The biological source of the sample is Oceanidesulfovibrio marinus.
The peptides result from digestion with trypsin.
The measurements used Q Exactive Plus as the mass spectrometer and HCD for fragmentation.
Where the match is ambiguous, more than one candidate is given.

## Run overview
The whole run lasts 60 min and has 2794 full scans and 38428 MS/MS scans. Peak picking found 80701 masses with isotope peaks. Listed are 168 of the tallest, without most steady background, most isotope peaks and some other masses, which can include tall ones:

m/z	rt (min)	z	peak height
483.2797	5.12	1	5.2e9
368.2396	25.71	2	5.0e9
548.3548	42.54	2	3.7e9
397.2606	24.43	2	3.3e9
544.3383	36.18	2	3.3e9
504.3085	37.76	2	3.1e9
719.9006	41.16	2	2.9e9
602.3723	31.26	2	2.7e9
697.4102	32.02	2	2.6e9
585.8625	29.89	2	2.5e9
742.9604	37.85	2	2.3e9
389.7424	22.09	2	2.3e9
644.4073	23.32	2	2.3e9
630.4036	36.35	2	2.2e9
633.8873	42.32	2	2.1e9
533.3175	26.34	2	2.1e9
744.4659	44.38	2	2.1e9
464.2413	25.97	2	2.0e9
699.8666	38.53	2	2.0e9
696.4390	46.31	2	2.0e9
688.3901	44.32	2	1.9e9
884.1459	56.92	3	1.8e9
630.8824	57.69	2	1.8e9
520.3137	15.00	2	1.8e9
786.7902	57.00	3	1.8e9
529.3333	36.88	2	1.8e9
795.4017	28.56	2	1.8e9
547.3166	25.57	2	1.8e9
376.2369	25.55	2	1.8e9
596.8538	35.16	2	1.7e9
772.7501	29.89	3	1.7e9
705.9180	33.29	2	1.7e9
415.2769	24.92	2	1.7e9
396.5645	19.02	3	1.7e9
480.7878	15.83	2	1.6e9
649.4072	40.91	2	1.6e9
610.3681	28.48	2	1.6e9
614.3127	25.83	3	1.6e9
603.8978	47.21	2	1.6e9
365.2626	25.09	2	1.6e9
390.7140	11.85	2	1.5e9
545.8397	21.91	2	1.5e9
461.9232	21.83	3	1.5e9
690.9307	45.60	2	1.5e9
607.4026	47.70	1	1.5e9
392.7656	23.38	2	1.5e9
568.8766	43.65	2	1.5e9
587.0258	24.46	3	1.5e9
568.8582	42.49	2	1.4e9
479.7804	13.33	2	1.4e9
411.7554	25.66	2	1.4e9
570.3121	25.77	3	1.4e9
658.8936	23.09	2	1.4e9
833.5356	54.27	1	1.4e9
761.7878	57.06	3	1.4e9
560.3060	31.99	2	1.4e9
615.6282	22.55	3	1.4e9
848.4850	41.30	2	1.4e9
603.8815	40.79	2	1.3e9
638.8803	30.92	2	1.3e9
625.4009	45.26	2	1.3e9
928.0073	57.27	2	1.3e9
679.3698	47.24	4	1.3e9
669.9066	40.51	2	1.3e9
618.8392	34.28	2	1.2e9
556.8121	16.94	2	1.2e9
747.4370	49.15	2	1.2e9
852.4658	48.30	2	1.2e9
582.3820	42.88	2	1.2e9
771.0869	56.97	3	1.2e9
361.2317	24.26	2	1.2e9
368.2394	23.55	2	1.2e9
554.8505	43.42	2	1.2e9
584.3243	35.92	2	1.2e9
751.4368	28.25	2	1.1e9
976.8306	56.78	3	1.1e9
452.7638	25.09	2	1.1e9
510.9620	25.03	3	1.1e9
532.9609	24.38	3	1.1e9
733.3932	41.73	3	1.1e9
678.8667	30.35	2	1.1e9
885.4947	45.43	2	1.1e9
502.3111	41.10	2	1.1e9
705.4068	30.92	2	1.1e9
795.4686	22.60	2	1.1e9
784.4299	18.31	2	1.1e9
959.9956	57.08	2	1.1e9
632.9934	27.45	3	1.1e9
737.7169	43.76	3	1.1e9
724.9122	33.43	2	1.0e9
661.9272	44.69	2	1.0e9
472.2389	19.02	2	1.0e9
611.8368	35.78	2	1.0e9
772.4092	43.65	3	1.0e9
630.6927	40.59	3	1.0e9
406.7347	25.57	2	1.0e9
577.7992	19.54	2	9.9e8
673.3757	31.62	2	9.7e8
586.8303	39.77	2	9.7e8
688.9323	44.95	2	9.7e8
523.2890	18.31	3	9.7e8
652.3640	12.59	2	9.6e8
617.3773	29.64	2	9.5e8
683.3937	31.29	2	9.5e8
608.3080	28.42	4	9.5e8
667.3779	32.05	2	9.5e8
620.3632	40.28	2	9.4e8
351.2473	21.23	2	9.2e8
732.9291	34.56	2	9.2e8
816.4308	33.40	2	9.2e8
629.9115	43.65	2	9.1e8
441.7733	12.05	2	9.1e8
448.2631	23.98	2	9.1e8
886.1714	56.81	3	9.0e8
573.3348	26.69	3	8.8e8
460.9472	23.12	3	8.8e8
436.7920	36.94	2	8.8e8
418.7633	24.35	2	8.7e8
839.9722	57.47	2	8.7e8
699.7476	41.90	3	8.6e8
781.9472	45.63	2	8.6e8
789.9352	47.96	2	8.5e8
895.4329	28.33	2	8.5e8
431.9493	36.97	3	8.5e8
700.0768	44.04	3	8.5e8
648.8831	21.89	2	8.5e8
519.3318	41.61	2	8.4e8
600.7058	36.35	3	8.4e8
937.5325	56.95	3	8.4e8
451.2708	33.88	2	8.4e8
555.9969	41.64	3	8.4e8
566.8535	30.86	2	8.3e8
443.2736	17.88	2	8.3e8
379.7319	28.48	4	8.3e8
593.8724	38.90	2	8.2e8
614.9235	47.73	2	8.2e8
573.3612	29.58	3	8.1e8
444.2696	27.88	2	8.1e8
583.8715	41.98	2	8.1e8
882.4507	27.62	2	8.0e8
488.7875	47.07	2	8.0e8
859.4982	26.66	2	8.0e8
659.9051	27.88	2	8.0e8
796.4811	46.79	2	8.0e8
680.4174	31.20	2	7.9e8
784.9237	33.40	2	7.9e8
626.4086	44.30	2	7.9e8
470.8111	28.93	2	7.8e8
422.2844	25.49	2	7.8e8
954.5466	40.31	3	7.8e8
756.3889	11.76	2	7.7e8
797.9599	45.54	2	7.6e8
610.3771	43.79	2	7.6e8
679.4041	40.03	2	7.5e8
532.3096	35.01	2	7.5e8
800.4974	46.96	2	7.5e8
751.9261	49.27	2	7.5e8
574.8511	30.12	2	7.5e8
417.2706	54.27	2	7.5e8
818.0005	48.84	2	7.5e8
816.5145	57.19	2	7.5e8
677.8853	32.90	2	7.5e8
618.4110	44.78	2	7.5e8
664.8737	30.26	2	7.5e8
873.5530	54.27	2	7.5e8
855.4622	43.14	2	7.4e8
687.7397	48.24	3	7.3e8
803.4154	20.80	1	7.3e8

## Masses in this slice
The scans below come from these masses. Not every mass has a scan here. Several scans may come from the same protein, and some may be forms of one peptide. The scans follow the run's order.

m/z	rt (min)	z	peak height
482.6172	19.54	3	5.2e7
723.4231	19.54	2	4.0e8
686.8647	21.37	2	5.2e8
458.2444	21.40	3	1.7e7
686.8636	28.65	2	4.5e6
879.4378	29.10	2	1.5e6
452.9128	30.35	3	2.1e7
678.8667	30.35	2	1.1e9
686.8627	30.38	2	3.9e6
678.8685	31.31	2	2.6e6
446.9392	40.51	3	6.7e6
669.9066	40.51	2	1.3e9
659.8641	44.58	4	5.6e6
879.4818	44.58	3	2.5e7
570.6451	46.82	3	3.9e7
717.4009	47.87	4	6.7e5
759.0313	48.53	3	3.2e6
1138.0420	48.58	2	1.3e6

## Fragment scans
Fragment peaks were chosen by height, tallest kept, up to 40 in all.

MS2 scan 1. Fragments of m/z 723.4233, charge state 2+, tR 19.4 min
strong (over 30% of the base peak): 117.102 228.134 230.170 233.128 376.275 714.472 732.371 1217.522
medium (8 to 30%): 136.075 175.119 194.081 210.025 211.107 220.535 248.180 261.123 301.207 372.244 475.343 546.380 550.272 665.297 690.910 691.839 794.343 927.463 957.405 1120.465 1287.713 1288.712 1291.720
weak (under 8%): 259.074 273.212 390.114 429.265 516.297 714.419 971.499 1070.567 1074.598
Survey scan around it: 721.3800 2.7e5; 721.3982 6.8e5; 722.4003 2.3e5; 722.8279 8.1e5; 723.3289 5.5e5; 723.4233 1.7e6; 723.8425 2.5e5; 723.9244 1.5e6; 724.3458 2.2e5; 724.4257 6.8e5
Marked peaks:
- 376.275: y1 +K[TMT6plex]
- 475.343: y2 +V
- 546.380: y3 +A
- 714.472: y5 +PA
- 1074.598: y9
- 301.207: b1 +[TMT6plex]-A
- 372.244: b2 +A
- 429.265: b3 +G
- 516.297: b4 +S
- 732.371: b6 +TD
- 971.499: b9 +PAA
- 1070.567: b10 +V
- 273.212: a1
- 714.419: precursor-H2O 2+
- 230.170: cleaved tag
Rank 1: [TMT6plex]-AAGSTDPAAVK[TMT6plex] - secure
Source protein: Branched-chain amino acid ABC transporter substrate-binding protein (DQK91_04950, A0A6P1ZNW6)

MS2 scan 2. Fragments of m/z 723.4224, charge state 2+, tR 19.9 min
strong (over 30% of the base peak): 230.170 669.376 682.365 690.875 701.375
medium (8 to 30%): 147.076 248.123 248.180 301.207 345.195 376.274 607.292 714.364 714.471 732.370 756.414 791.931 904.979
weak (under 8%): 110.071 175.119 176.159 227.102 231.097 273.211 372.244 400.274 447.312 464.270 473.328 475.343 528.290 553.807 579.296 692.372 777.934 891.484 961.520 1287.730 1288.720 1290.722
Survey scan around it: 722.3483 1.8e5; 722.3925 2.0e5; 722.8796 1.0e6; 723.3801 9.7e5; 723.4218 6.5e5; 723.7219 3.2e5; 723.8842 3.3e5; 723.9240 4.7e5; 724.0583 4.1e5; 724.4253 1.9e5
Same precursor as scan 1. The peaks in common include scan 1's b1, b2, b6, y1, y2 and y5.
Marked peaks:
- 376.274: y1 +K[TMT6plex]
- 475.343: y2 +V
- 714.471: y5 +PAA
- 301.207: b1 +[TMT6plex]-A
- 372.244: b2 +A
- 732.370: b6
- 714.364: b6-H2O
- 273.211: a1
- 230.170: cleaved tag
Rank 1: [TMT6plex]-AAGSTDPAAVK[TMT6plex] - secure
Source protein: Branched-chain amino acid ABC transporter substrate-binding protein (DQK91_04950, A0A6P1ZNW6)

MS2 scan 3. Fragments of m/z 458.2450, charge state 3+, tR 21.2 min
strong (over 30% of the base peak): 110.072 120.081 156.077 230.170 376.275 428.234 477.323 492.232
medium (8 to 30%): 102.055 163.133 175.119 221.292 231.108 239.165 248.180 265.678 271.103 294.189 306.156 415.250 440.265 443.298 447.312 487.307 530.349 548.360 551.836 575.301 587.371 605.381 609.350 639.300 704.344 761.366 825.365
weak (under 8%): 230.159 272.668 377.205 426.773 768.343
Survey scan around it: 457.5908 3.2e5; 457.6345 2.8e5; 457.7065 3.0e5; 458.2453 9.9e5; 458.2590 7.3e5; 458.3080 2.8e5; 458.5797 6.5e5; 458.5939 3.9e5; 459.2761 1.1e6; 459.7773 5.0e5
Marked peaks:
- 376.275: y1 +K[TMT6plex]
- 477.323: y2 +T
- 239.165: y2 2+
- 548.360: y3 +A
- 605.381: y4 +G
- 377.205: b1 +[TMT6plex]-M[Oxidation]
- 492.232: b2 +D
- 639.300: b3 +F
- 768.343: b4 +E
- 825.365: b5 +G
- 230.159: y2-H2O 2+
- 530.349: y3-H2O
- 265.678: y3-H2O 2+
- 587.371: y4-H2O
- 294.189: y4-H2O 2+
- 428.234: b2-CH4SO
- 575.301: b3-CH4SO
- 704.344: b4-CH4SO
- 761.366: b5-CH4SO
- 102.055: imm E
- 120.081: imm F
- 230.170: cleaved tag
Rank 1: [TMT6plex]-M[Oxidation]DFEGATK[TMT6plex] - secure
Source protein: Branched-chain amino acid ABC transporter substrate-binding protein (DQK91_04950, A0A6P1ZNW6)

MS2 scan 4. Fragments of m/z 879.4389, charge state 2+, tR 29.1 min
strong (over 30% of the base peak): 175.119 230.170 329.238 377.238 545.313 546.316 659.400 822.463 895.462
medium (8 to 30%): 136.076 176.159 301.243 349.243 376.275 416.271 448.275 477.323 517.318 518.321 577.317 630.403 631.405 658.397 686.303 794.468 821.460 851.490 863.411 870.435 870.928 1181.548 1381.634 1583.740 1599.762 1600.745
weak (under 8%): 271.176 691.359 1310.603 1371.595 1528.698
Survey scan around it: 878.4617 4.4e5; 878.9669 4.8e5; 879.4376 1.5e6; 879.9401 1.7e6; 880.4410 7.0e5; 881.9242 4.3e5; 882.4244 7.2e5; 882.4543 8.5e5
Marked peaks:
- 175.119: y1 +R
- 895.462: y8
- 1181.548: y11 +NGD
- 1310.603: y12 +E
- 1381.634: y13 +A
- 377.238: b1 +[TMT6plex]-F
- 448.275: b2 +A
- 577.317: b3 +E
- 691.359: b4 +N
- 863.411: b6 +GD
- 1371.595: b11
- 1583.740: b13 +VI
- 271.176: y2-NH3
- 349.243: a1
- 870.435: precursor-H2O 2+
- 870.928: precursor-NH3 2+
- 136.076: imm Y
- 230.170: cleaved tag
Rank 1: [TMT6plex]-FAENGDSGSNYVIR - secure
Source protein: Branched-chain amino acid ABC transporter substrate-binding protein (DQK91_04950, A0A6P1ZNW6)

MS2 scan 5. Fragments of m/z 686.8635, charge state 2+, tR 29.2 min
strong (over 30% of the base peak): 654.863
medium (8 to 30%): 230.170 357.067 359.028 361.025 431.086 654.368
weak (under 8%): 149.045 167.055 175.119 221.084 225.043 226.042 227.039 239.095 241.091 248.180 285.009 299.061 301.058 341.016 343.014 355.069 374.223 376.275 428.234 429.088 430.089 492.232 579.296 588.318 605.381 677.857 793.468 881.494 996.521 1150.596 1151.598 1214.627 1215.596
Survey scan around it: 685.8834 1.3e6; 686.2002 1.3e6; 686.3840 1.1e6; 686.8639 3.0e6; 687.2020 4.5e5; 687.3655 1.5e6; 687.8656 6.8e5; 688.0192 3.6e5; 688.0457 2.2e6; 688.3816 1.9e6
Same neutral mass as scan 3, at another charge, but 8 min later. Shared peaks include scan 3's b2, y1 and y4.
Marked peaks:
- 376.275: y1 +K[TMT6plex]
- 605.381: y4 +GAT
- 881.494: y6 +FE
- 996.521: y7 +D
- 492.232: b2 +[TMT6plex]-M[Oxidation]D
- 428.234: b2-CH4SO
- 654.863: precursor-CH4SO 2+
- 677.857: precursor-H2O 2+
- 230.170: cleaved tag
Rank 1: [TMT6plex]-M[Oxidation]DFEGATK[TMT6plex] - probable
Source protein: Branched-chain amino acid ABC transporter substrate-binding protein (DQK91_04950, A0A6P1ZNW6)

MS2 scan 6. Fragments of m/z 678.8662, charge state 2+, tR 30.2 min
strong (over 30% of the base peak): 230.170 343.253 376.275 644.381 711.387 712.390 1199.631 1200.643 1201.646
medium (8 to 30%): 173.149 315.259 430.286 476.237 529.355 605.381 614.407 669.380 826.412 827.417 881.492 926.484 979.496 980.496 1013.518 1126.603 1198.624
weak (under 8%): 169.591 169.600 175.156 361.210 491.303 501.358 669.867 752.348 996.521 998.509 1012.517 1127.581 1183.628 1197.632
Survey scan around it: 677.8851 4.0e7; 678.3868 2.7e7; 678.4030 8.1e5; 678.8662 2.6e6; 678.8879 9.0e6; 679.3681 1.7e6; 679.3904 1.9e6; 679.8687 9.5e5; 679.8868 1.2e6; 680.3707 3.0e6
Relative to scan 5, this peptide measures about 15.99 Da lighter. Recurring here: that scan's y1, y4, y6 and y7. Shifted by that mass: scan 5's b2 to 476.237.
Marked peaks:
- 376.275: y1 +K[TMT6plex]
- 605.381: y4 +GAT
- 881.492: y6 +FE
- 996.521: y7 +D
- 361.210: b1 +[TMT6plex]-M
- 476.237: b2 +D
- 752.348: b4 +FE
- 979.496: y7-NH3
- 230.170: cleaved tag
Rank 1: [TMT6plex]-MDFEGATK[TMT6plex] - secure
Source protein: Branched-chain amino acid ABC transporter substrate-binding protein (DQK91_04950, A0A6P1ZNW6)

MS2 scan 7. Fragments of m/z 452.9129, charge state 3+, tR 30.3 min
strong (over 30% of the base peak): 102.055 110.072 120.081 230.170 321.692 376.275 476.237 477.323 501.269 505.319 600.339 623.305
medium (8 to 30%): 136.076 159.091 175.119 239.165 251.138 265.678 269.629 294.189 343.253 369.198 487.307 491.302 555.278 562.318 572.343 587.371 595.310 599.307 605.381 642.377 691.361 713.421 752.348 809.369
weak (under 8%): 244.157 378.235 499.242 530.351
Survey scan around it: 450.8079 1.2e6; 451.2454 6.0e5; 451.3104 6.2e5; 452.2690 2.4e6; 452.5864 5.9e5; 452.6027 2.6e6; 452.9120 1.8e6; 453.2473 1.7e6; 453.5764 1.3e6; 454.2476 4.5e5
The same neutral mass as scan 6, at another charge and at about the same time. The peaks in common include scan 6's b2, b4, y1 and y4.
Marked peaks:
- 376.275: y1 +K[TMT6plex]
- 477.323: y2 +T
- 239.165: y2 2+
- 605.381: y4 +GA
- 476.237: b2 +[TMT6plex]-MD
- 623.305: b3 +F
- 752.348: b4 +E
- 809.369: b5 +G
- 530.351: y3-H2O
- 265.678: y3-H2O 2+
- 587.371: y4-H2O
- 294.189: y4-H2O 2+
- 595.310: a3
- 102.055: imm E
- 120.081: imm F
- 230.170: cleaved tag
Rank 1: [TMT6plex]-MDFEGATK[TMT6plex] - secure
Source protein: Branched-chain amino acid ABC transporter substrate-binding protein (DQK91_04950, A0A6P1ZNW6)

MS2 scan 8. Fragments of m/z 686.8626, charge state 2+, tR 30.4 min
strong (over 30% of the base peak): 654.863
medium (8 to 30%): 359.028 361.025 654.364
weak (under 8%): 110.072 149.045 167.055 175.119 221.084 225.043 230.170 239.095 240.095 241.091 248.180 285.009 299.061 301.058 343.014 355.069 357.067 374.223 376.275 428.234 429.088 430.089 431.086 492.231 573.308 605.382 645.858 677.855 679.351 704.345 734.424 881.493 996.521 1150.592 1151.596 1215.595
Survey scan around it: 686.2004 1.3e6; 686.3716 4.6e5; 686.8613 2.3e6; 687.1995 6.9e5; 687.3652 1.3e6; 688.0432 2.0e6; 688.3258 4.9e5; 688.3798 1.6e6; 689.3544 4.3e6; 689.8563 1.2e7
Same precursor as scan 5. The peaks in common include scan 5's b2, y1, y4, y6 and y7.
Marked peaks:
- 376.275: y1 +K[TMT6plex]
- 605.382: y4 +GAT
- 734.424: y5 +E
- 881.493: y6 +F
- 996.521: y7 +D
- 492.231: b2 +[TMT6plex]-M[Oxidation]D
- 428.234: b2-CH4SO
- 704.345: b4-CH4SO
- 654.863: precursor-CH4SO 2+
- 677.855: precursor-H2O 2+
- 230.170: cleaved tag
Rank 1: [TMT6plex]-M[Oxidation]DFEGATK[TMT6plex] - probable
Source protein: Branched-chain amino acid ABC transporter substrate-binding protein (DQK91_04950, A0A6P1ZNW6)

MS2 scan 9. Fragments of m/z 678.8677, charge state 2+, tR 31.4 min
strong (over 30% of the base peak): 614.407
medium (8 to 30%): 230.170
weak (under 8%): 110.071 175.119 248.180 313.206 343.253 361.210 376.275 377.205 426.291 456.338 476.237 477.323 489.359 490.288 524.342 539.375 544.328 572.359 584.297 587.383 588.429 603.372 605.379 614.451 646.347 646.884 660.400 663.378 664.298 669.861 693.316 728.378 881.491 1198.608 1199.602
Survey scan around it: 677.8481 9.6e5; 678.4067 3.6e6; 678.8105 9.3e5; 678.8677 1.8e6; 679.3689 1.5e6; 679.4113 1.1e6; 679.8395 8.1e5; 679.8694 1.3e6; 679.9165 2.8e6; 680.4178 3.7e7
Same precursor as scan 6. Recurring here: scan 6's b1, b2, y1, y4 and y6.
Marked peaks:
- 376.275: y1 +K[TMT6plex]
- 477.323: y2 +T
- 605.379: y4 +GA
- 881.491: y6 +FE
- 361.210: b1 +[TMT6plex]-M
- 476.237: b2 +D
- 669.861: precursor-H2O 2+
- 230.170: cleaved tag
Rank 1: [TMT6plex]-MDFEGATK[TMT6plex] - probable
Source protein: Branched-chain amino acid ABC transporter substrate-binding protein (DQK91_04950, A0A6P1ZNW6)

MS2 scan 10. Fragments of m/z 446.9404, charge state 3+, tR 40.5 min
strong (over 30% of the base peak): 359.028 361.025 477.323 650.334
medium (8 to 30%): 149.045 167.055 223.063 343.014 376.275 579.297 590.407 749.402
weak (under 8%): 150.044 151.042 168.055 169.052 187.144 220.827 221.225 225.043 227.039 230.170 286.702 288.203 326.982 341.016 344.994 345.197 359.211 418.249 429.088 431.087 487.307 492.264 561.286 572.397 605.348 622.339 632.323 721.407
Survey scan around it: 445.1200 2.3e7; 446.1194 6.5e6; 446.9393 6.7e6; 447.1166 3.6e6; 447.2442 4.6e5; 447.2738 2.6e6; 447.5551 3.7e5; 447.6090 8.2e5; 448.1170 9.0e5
Marked peaks:
- 376.275: y1 +K[TMT6plex]
- 477.323: y2 +T
- 590.407: y3 +L
- 345.197: b1 +[TMT6plex]-D
- 492.264: b2 +F
- 579.297: b3 +S
- 650.334: b4 +A
- 749.402: b5 +V
- 572.397: y3-H2O
- 286.702: y3-H2O 2+
- 561.286: b3-H2O
- 632.323: b4-H2O
- 622.339: a4
- 721.407: a5
- 230.170: cleaved tag
Rank 1: [TMT6plex]-DFSAVLTK[TMT6plex] - secure
Source protein: Branched-chain amino acid ABC transporter substrate-binding protein (DQK91_04950, A0A6P1ZNW6)

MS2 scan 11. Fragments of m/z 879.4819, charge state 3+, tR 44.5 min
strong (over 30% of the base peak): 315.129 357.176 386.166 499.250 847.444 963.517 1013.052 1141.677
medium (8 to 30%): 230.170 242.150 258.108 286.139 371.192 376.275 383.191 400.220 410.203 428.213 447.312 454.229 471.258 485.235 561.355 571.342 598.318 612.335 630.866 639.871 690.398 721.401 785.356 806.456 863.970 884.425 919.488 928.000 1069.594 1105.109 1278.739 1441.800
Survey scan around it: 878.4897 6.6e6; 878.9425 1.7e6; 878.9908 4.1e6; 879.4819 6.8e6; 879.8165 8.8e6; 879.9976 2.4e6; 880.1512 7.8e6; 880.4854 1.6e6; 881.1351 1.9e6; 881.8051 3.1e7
Marked peaks:
- 376.275: y1 +K[TMT6plex]
- 447.312: y2 +A
- 561.355: y3 +N
- 690.398: y4 +E
- 1141.677: y8
- 571.342: y8 2+
- 1278.739: y9 +H
- 639.871: y9 2+
- 1441.800: y10 +Y
- 721.401: y10 2+
- 806.456: y12 2+ +AV
- 863.970: y13 2+ +D
- 928.000: y14 2+ +Q
- 963.517: y15 2+ +A
- 1013.052: y16 2+ +V
- 1069.594: y17 2+ +I
- 1105.109: y18 2+ +A
- 242.150: b3 +AGI
- 357.176: b4 +D
- 428.213: b5 +A
- 499.250: b6 +A
- 612.335: b7 +I
- 630.866: y9-H2O 2+
- 919.488: y14-NH3 2+
- 410.203: b5-H2O
- 400.220: a5
- 471.258: a6
- 258.108: DAA internal
- 286.139: GID internal
- 315.129: AQD internal
- 371.192: IDAA internal
- 386.166: AQDA internal
- 230.170: cleaved tag
Rank 1: AGIDAAIVAQDAVYHPQLIENAK[TMT6plex] - secure
Source protein: Branched-chain amino acid ABC transporter substrate-binding protein (DQK91_04950, A0A6P1ZNW6)

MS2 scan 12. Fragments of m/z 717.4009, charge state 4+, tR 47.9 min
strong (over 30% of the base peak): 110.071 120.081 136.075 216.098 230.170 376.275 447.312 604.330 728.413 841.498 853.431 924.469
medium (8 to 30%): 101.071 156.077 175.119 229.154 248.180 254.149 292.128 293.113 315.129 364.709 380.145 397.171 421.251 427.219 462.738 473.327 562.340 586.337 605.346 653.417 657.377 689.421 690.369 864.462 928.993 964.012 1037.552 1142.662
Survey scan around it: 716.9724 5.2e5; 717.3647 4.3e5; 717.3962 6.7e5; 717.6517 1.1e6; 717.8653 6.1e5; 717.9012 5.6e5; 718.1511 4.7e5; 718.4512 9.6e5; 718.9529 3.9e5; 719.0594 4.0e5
Marked peaks:
- 376.275: y1 +K[TMT6plex]
- 447.312: y2 +A
- 562.340: y3 +N[Deamidated]
- 1142.662: y8
- 864.462: y13 2+
- 964.012: y15 2+ +AQ
- 586.337: b4
- 657.377: b5 +A
- 728.413: b6 +A
- 841.498: b7 +I
- 315.129: AQD internal
- 101.071: imm Q
- 110.071: imm H
- 136.075: imm Y
- 230.170: cleaved tag
Rank 1: [TMT6plex]-AGIDAAIVAQDAVYHPQLIEN[Deamidated]AK[TMT6plex] - probable
Source protein: Branched-chain amino acid ABC transporter substrate-binding protein (DQK91_04950, A0A6P1ZNW6)

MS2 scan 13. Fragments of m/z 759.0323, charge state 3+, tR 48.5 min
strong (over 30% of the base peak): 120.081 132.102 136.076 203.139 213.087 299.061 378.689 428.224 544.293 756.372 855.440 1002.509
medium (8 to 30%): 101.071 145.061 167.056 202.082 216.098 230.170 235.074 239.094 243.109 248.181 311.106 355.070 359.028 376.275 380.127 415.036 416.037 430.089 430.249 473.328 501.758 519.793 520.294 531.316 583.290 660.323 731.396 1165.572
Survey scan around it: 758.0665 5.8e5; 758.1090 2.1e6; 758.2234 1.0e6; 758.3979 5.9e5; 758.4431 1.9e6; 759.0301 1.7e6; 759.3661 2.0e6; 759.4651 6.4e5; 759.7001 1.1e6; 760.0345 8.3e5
Marked peaks:
- 132.102: y1 +L
- 203.139: y2 +A
- 430.249: b2 +[TMT6plex]-EA
- 544.293: b3 +N
- 756.372: b5 +PD
- 855.440: b6 +V
- 1002.509: b7 +F
- 1165.572: b8 +Y
- 145.061: SG internal
- 202.082: NS internal
- 213.087: PD internal
- 216.098: SGA internal
- 235.074: M[Oxidation]S internal
- 243.109: QN internal
- 311.106: YM[Oxidation] internal
- 101.071: imm Q
- 120.081: imm F
- 136.076: imm Y
- 230.170: cleaved tag
Rank 1: [TMT6plex]-EANPDVFYM[Oxidation]SLQNSSSGAL - probable
Source protein: Branched-chain amino acid ABC transporter substrate-binding protein (DQK91_04950, A0A6P1ZNW6)

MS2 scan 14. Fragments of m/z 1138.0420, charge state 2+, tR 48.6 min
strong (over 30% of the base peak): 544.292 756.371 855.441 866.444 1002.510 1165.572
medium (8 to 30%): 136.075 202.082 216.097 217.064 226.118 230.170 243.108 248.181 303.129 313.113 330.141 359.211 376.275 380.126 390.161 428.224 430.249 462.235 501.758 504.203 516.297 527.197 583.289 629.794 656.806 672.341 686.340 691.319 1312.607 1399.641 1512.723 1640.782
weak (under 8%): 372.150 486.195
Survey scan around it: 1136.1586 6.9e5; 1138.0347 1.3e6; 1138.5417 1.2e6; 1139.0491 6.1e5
Same neutral mass as scan 13, in a different charge state and at about the same time. Shared peaks include that scan's b2, b3, b5, b6, b7 and b8.
Marked peaks:
- 359.211: b1 +[TMT6plex]-E
- 430.249: b2 +A
- 544.292: b3 +N
- 756.371: b5 +PD
- 855.441: b6 +V
- 1002.510: b7 +F
- 1165.572: b8 +Y
- 1312.607: b9 +M[Oxidation]
- 1399.641: b10 +S
- 1512.723: b11 +L
- 1640.782: b12 +Q
- 516.297: a3
- 202.082: NS internal
- 216.097: SGA internal
- 243.108: QN internal
- 303.129: SSGA internal
- 330.141: QNS internal
- 136.075: imm Y
- 230.170: cleaved tag
Rank 1: [TMT6plex]-EANPDVFYM[Oxidation]SLQNSSSGAL - secure
Source protein: Branched-chain amino acid ABC transporter substrate-binding protein (DQK91_04950, A0A6P1ZNW6)

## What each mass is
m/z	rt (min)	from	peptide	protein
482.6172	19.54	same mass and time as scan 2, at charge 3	[TMT6plex]-AAGSTDPAAVK[TMT6plex]	Branched-chain amino acid ABC transporter substrate-binding protein (A0A6P1ZNW6)
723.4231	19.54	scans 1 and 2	[TMT6plex]-AAGSTDPAAVK[TMT6plex]	Branched-chain amino acid ABC transporter substrate-binding protein (A0A6P1ZNW6)
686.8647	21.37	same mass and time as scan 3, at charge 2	[TMT6plex]-M[Oxidation]DFEGATK[TMT6plex]	Branched-chain amino acid ABC transporter substrate-binding protein (A0A6P1ZNW6)
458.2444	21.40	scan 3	[TMT6plex]-M[Oxidation]DFEGATK[TMT6plex]	Branched-chain amino acid ABC transporter substrate-binding protein (A0A6P1ZNW6)
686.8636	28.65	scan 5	[TMT6plex]-M[Oxidation]DFEGATK[TMT6plex]	Branched-chain amino acid ABC transporter substrate-binding protein (A0A6P1ZNW6)
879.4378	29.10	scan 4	[TMT6plex]-FAENGDSGSNYVIR	Branched-chain amino acid ABC transporter substrate-binding protein (A0A6P1ZNW6)
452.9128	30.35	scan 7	[TMT6plex]-MDFEGATK[TMT6plex]	Branched-chain amino acid ABC transporter substrate-binding protein (A0A6P1ZNW6)
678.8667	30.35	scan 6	[TMT6plex]-MDFEGATK[TMT6plex]	Branched-chain amino acid ABC transporter substrate-binding protein (A0A6P1ZNW6)
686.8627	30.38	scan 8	[TMT6plex]-M[Oxidation]DFEGATK[TMT6plex]	Branched-chain amino acid ABC transporter substrate-binding protein (A0A6P1ZNW6)
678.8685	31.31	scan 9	[TMT6plex]-MDFEGATK[TMT6plex]	Branched-chain amino acid ABC transporter substrate-binding protein (A0A6P1ZNW6)
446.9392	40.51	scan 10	[TMT6plex]-DFSAVLTK[TMT6plex]	Branched-chain amino acid ABC transporter substrate-binding protein (A0A6P1ZNW6)
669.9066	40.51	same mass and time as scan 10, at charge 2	[TMT6plex]-DFSAVLTK[TMT6plex]	Branched-chain amino acid ABC transporter substrate-binding protein (A0A6P1ZNW6)
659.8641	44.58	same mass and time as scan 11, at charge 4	AGIDAAIVAQDAVYHPQLIENAK[TMT6plex]	Branched-chain amino acid ABC transporter substrate-binding protein (A0A6P1ZNW6)
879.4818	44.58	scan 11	AGIDAAIVAQDAVYHPQLIENAK[TMT6plex]	Branched-chain amino acid ABC transporter substrate-binding protein (A0A6P1ZNW6)
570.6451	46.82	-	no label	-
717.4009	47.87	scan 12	[TMT6plex]-AGIDAAIVAQDAVYHPQLIEN[Deamidated]AK[TMT6plex]	Branched-chain amino acid ABC transporter substrate-binding protein (A0A6P1ZNW6)
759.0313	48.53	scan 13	[TMT6plex]-EANPDVFYM[Oxidation]SLQNSSSGAL	Branched-chain amino acid ABC transporter substrate-binding protein (A0A6P1ZNW6)
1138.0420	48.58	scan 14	[TMT6plex]-EANPDVFYM[Oxidation]SLQNSSSGAL	Branched-chain amino acid ABC transporter substrate-binding protein (A0A6P1ZNW6)

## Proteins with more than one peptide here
- Scans 1, 2, 3, 4, 5, 6, 7, 8, 9, 10, 11, 12, 13 and 14: 6 peptides of Branched-chain amino acid ABC transporter substrate-binding protein (DQK91_04950, A0A6P1ZNW6). These scans cover residues 207-214, 217-235, 243-265, 318-328, 334-341 and 345-358 of its 377 residues.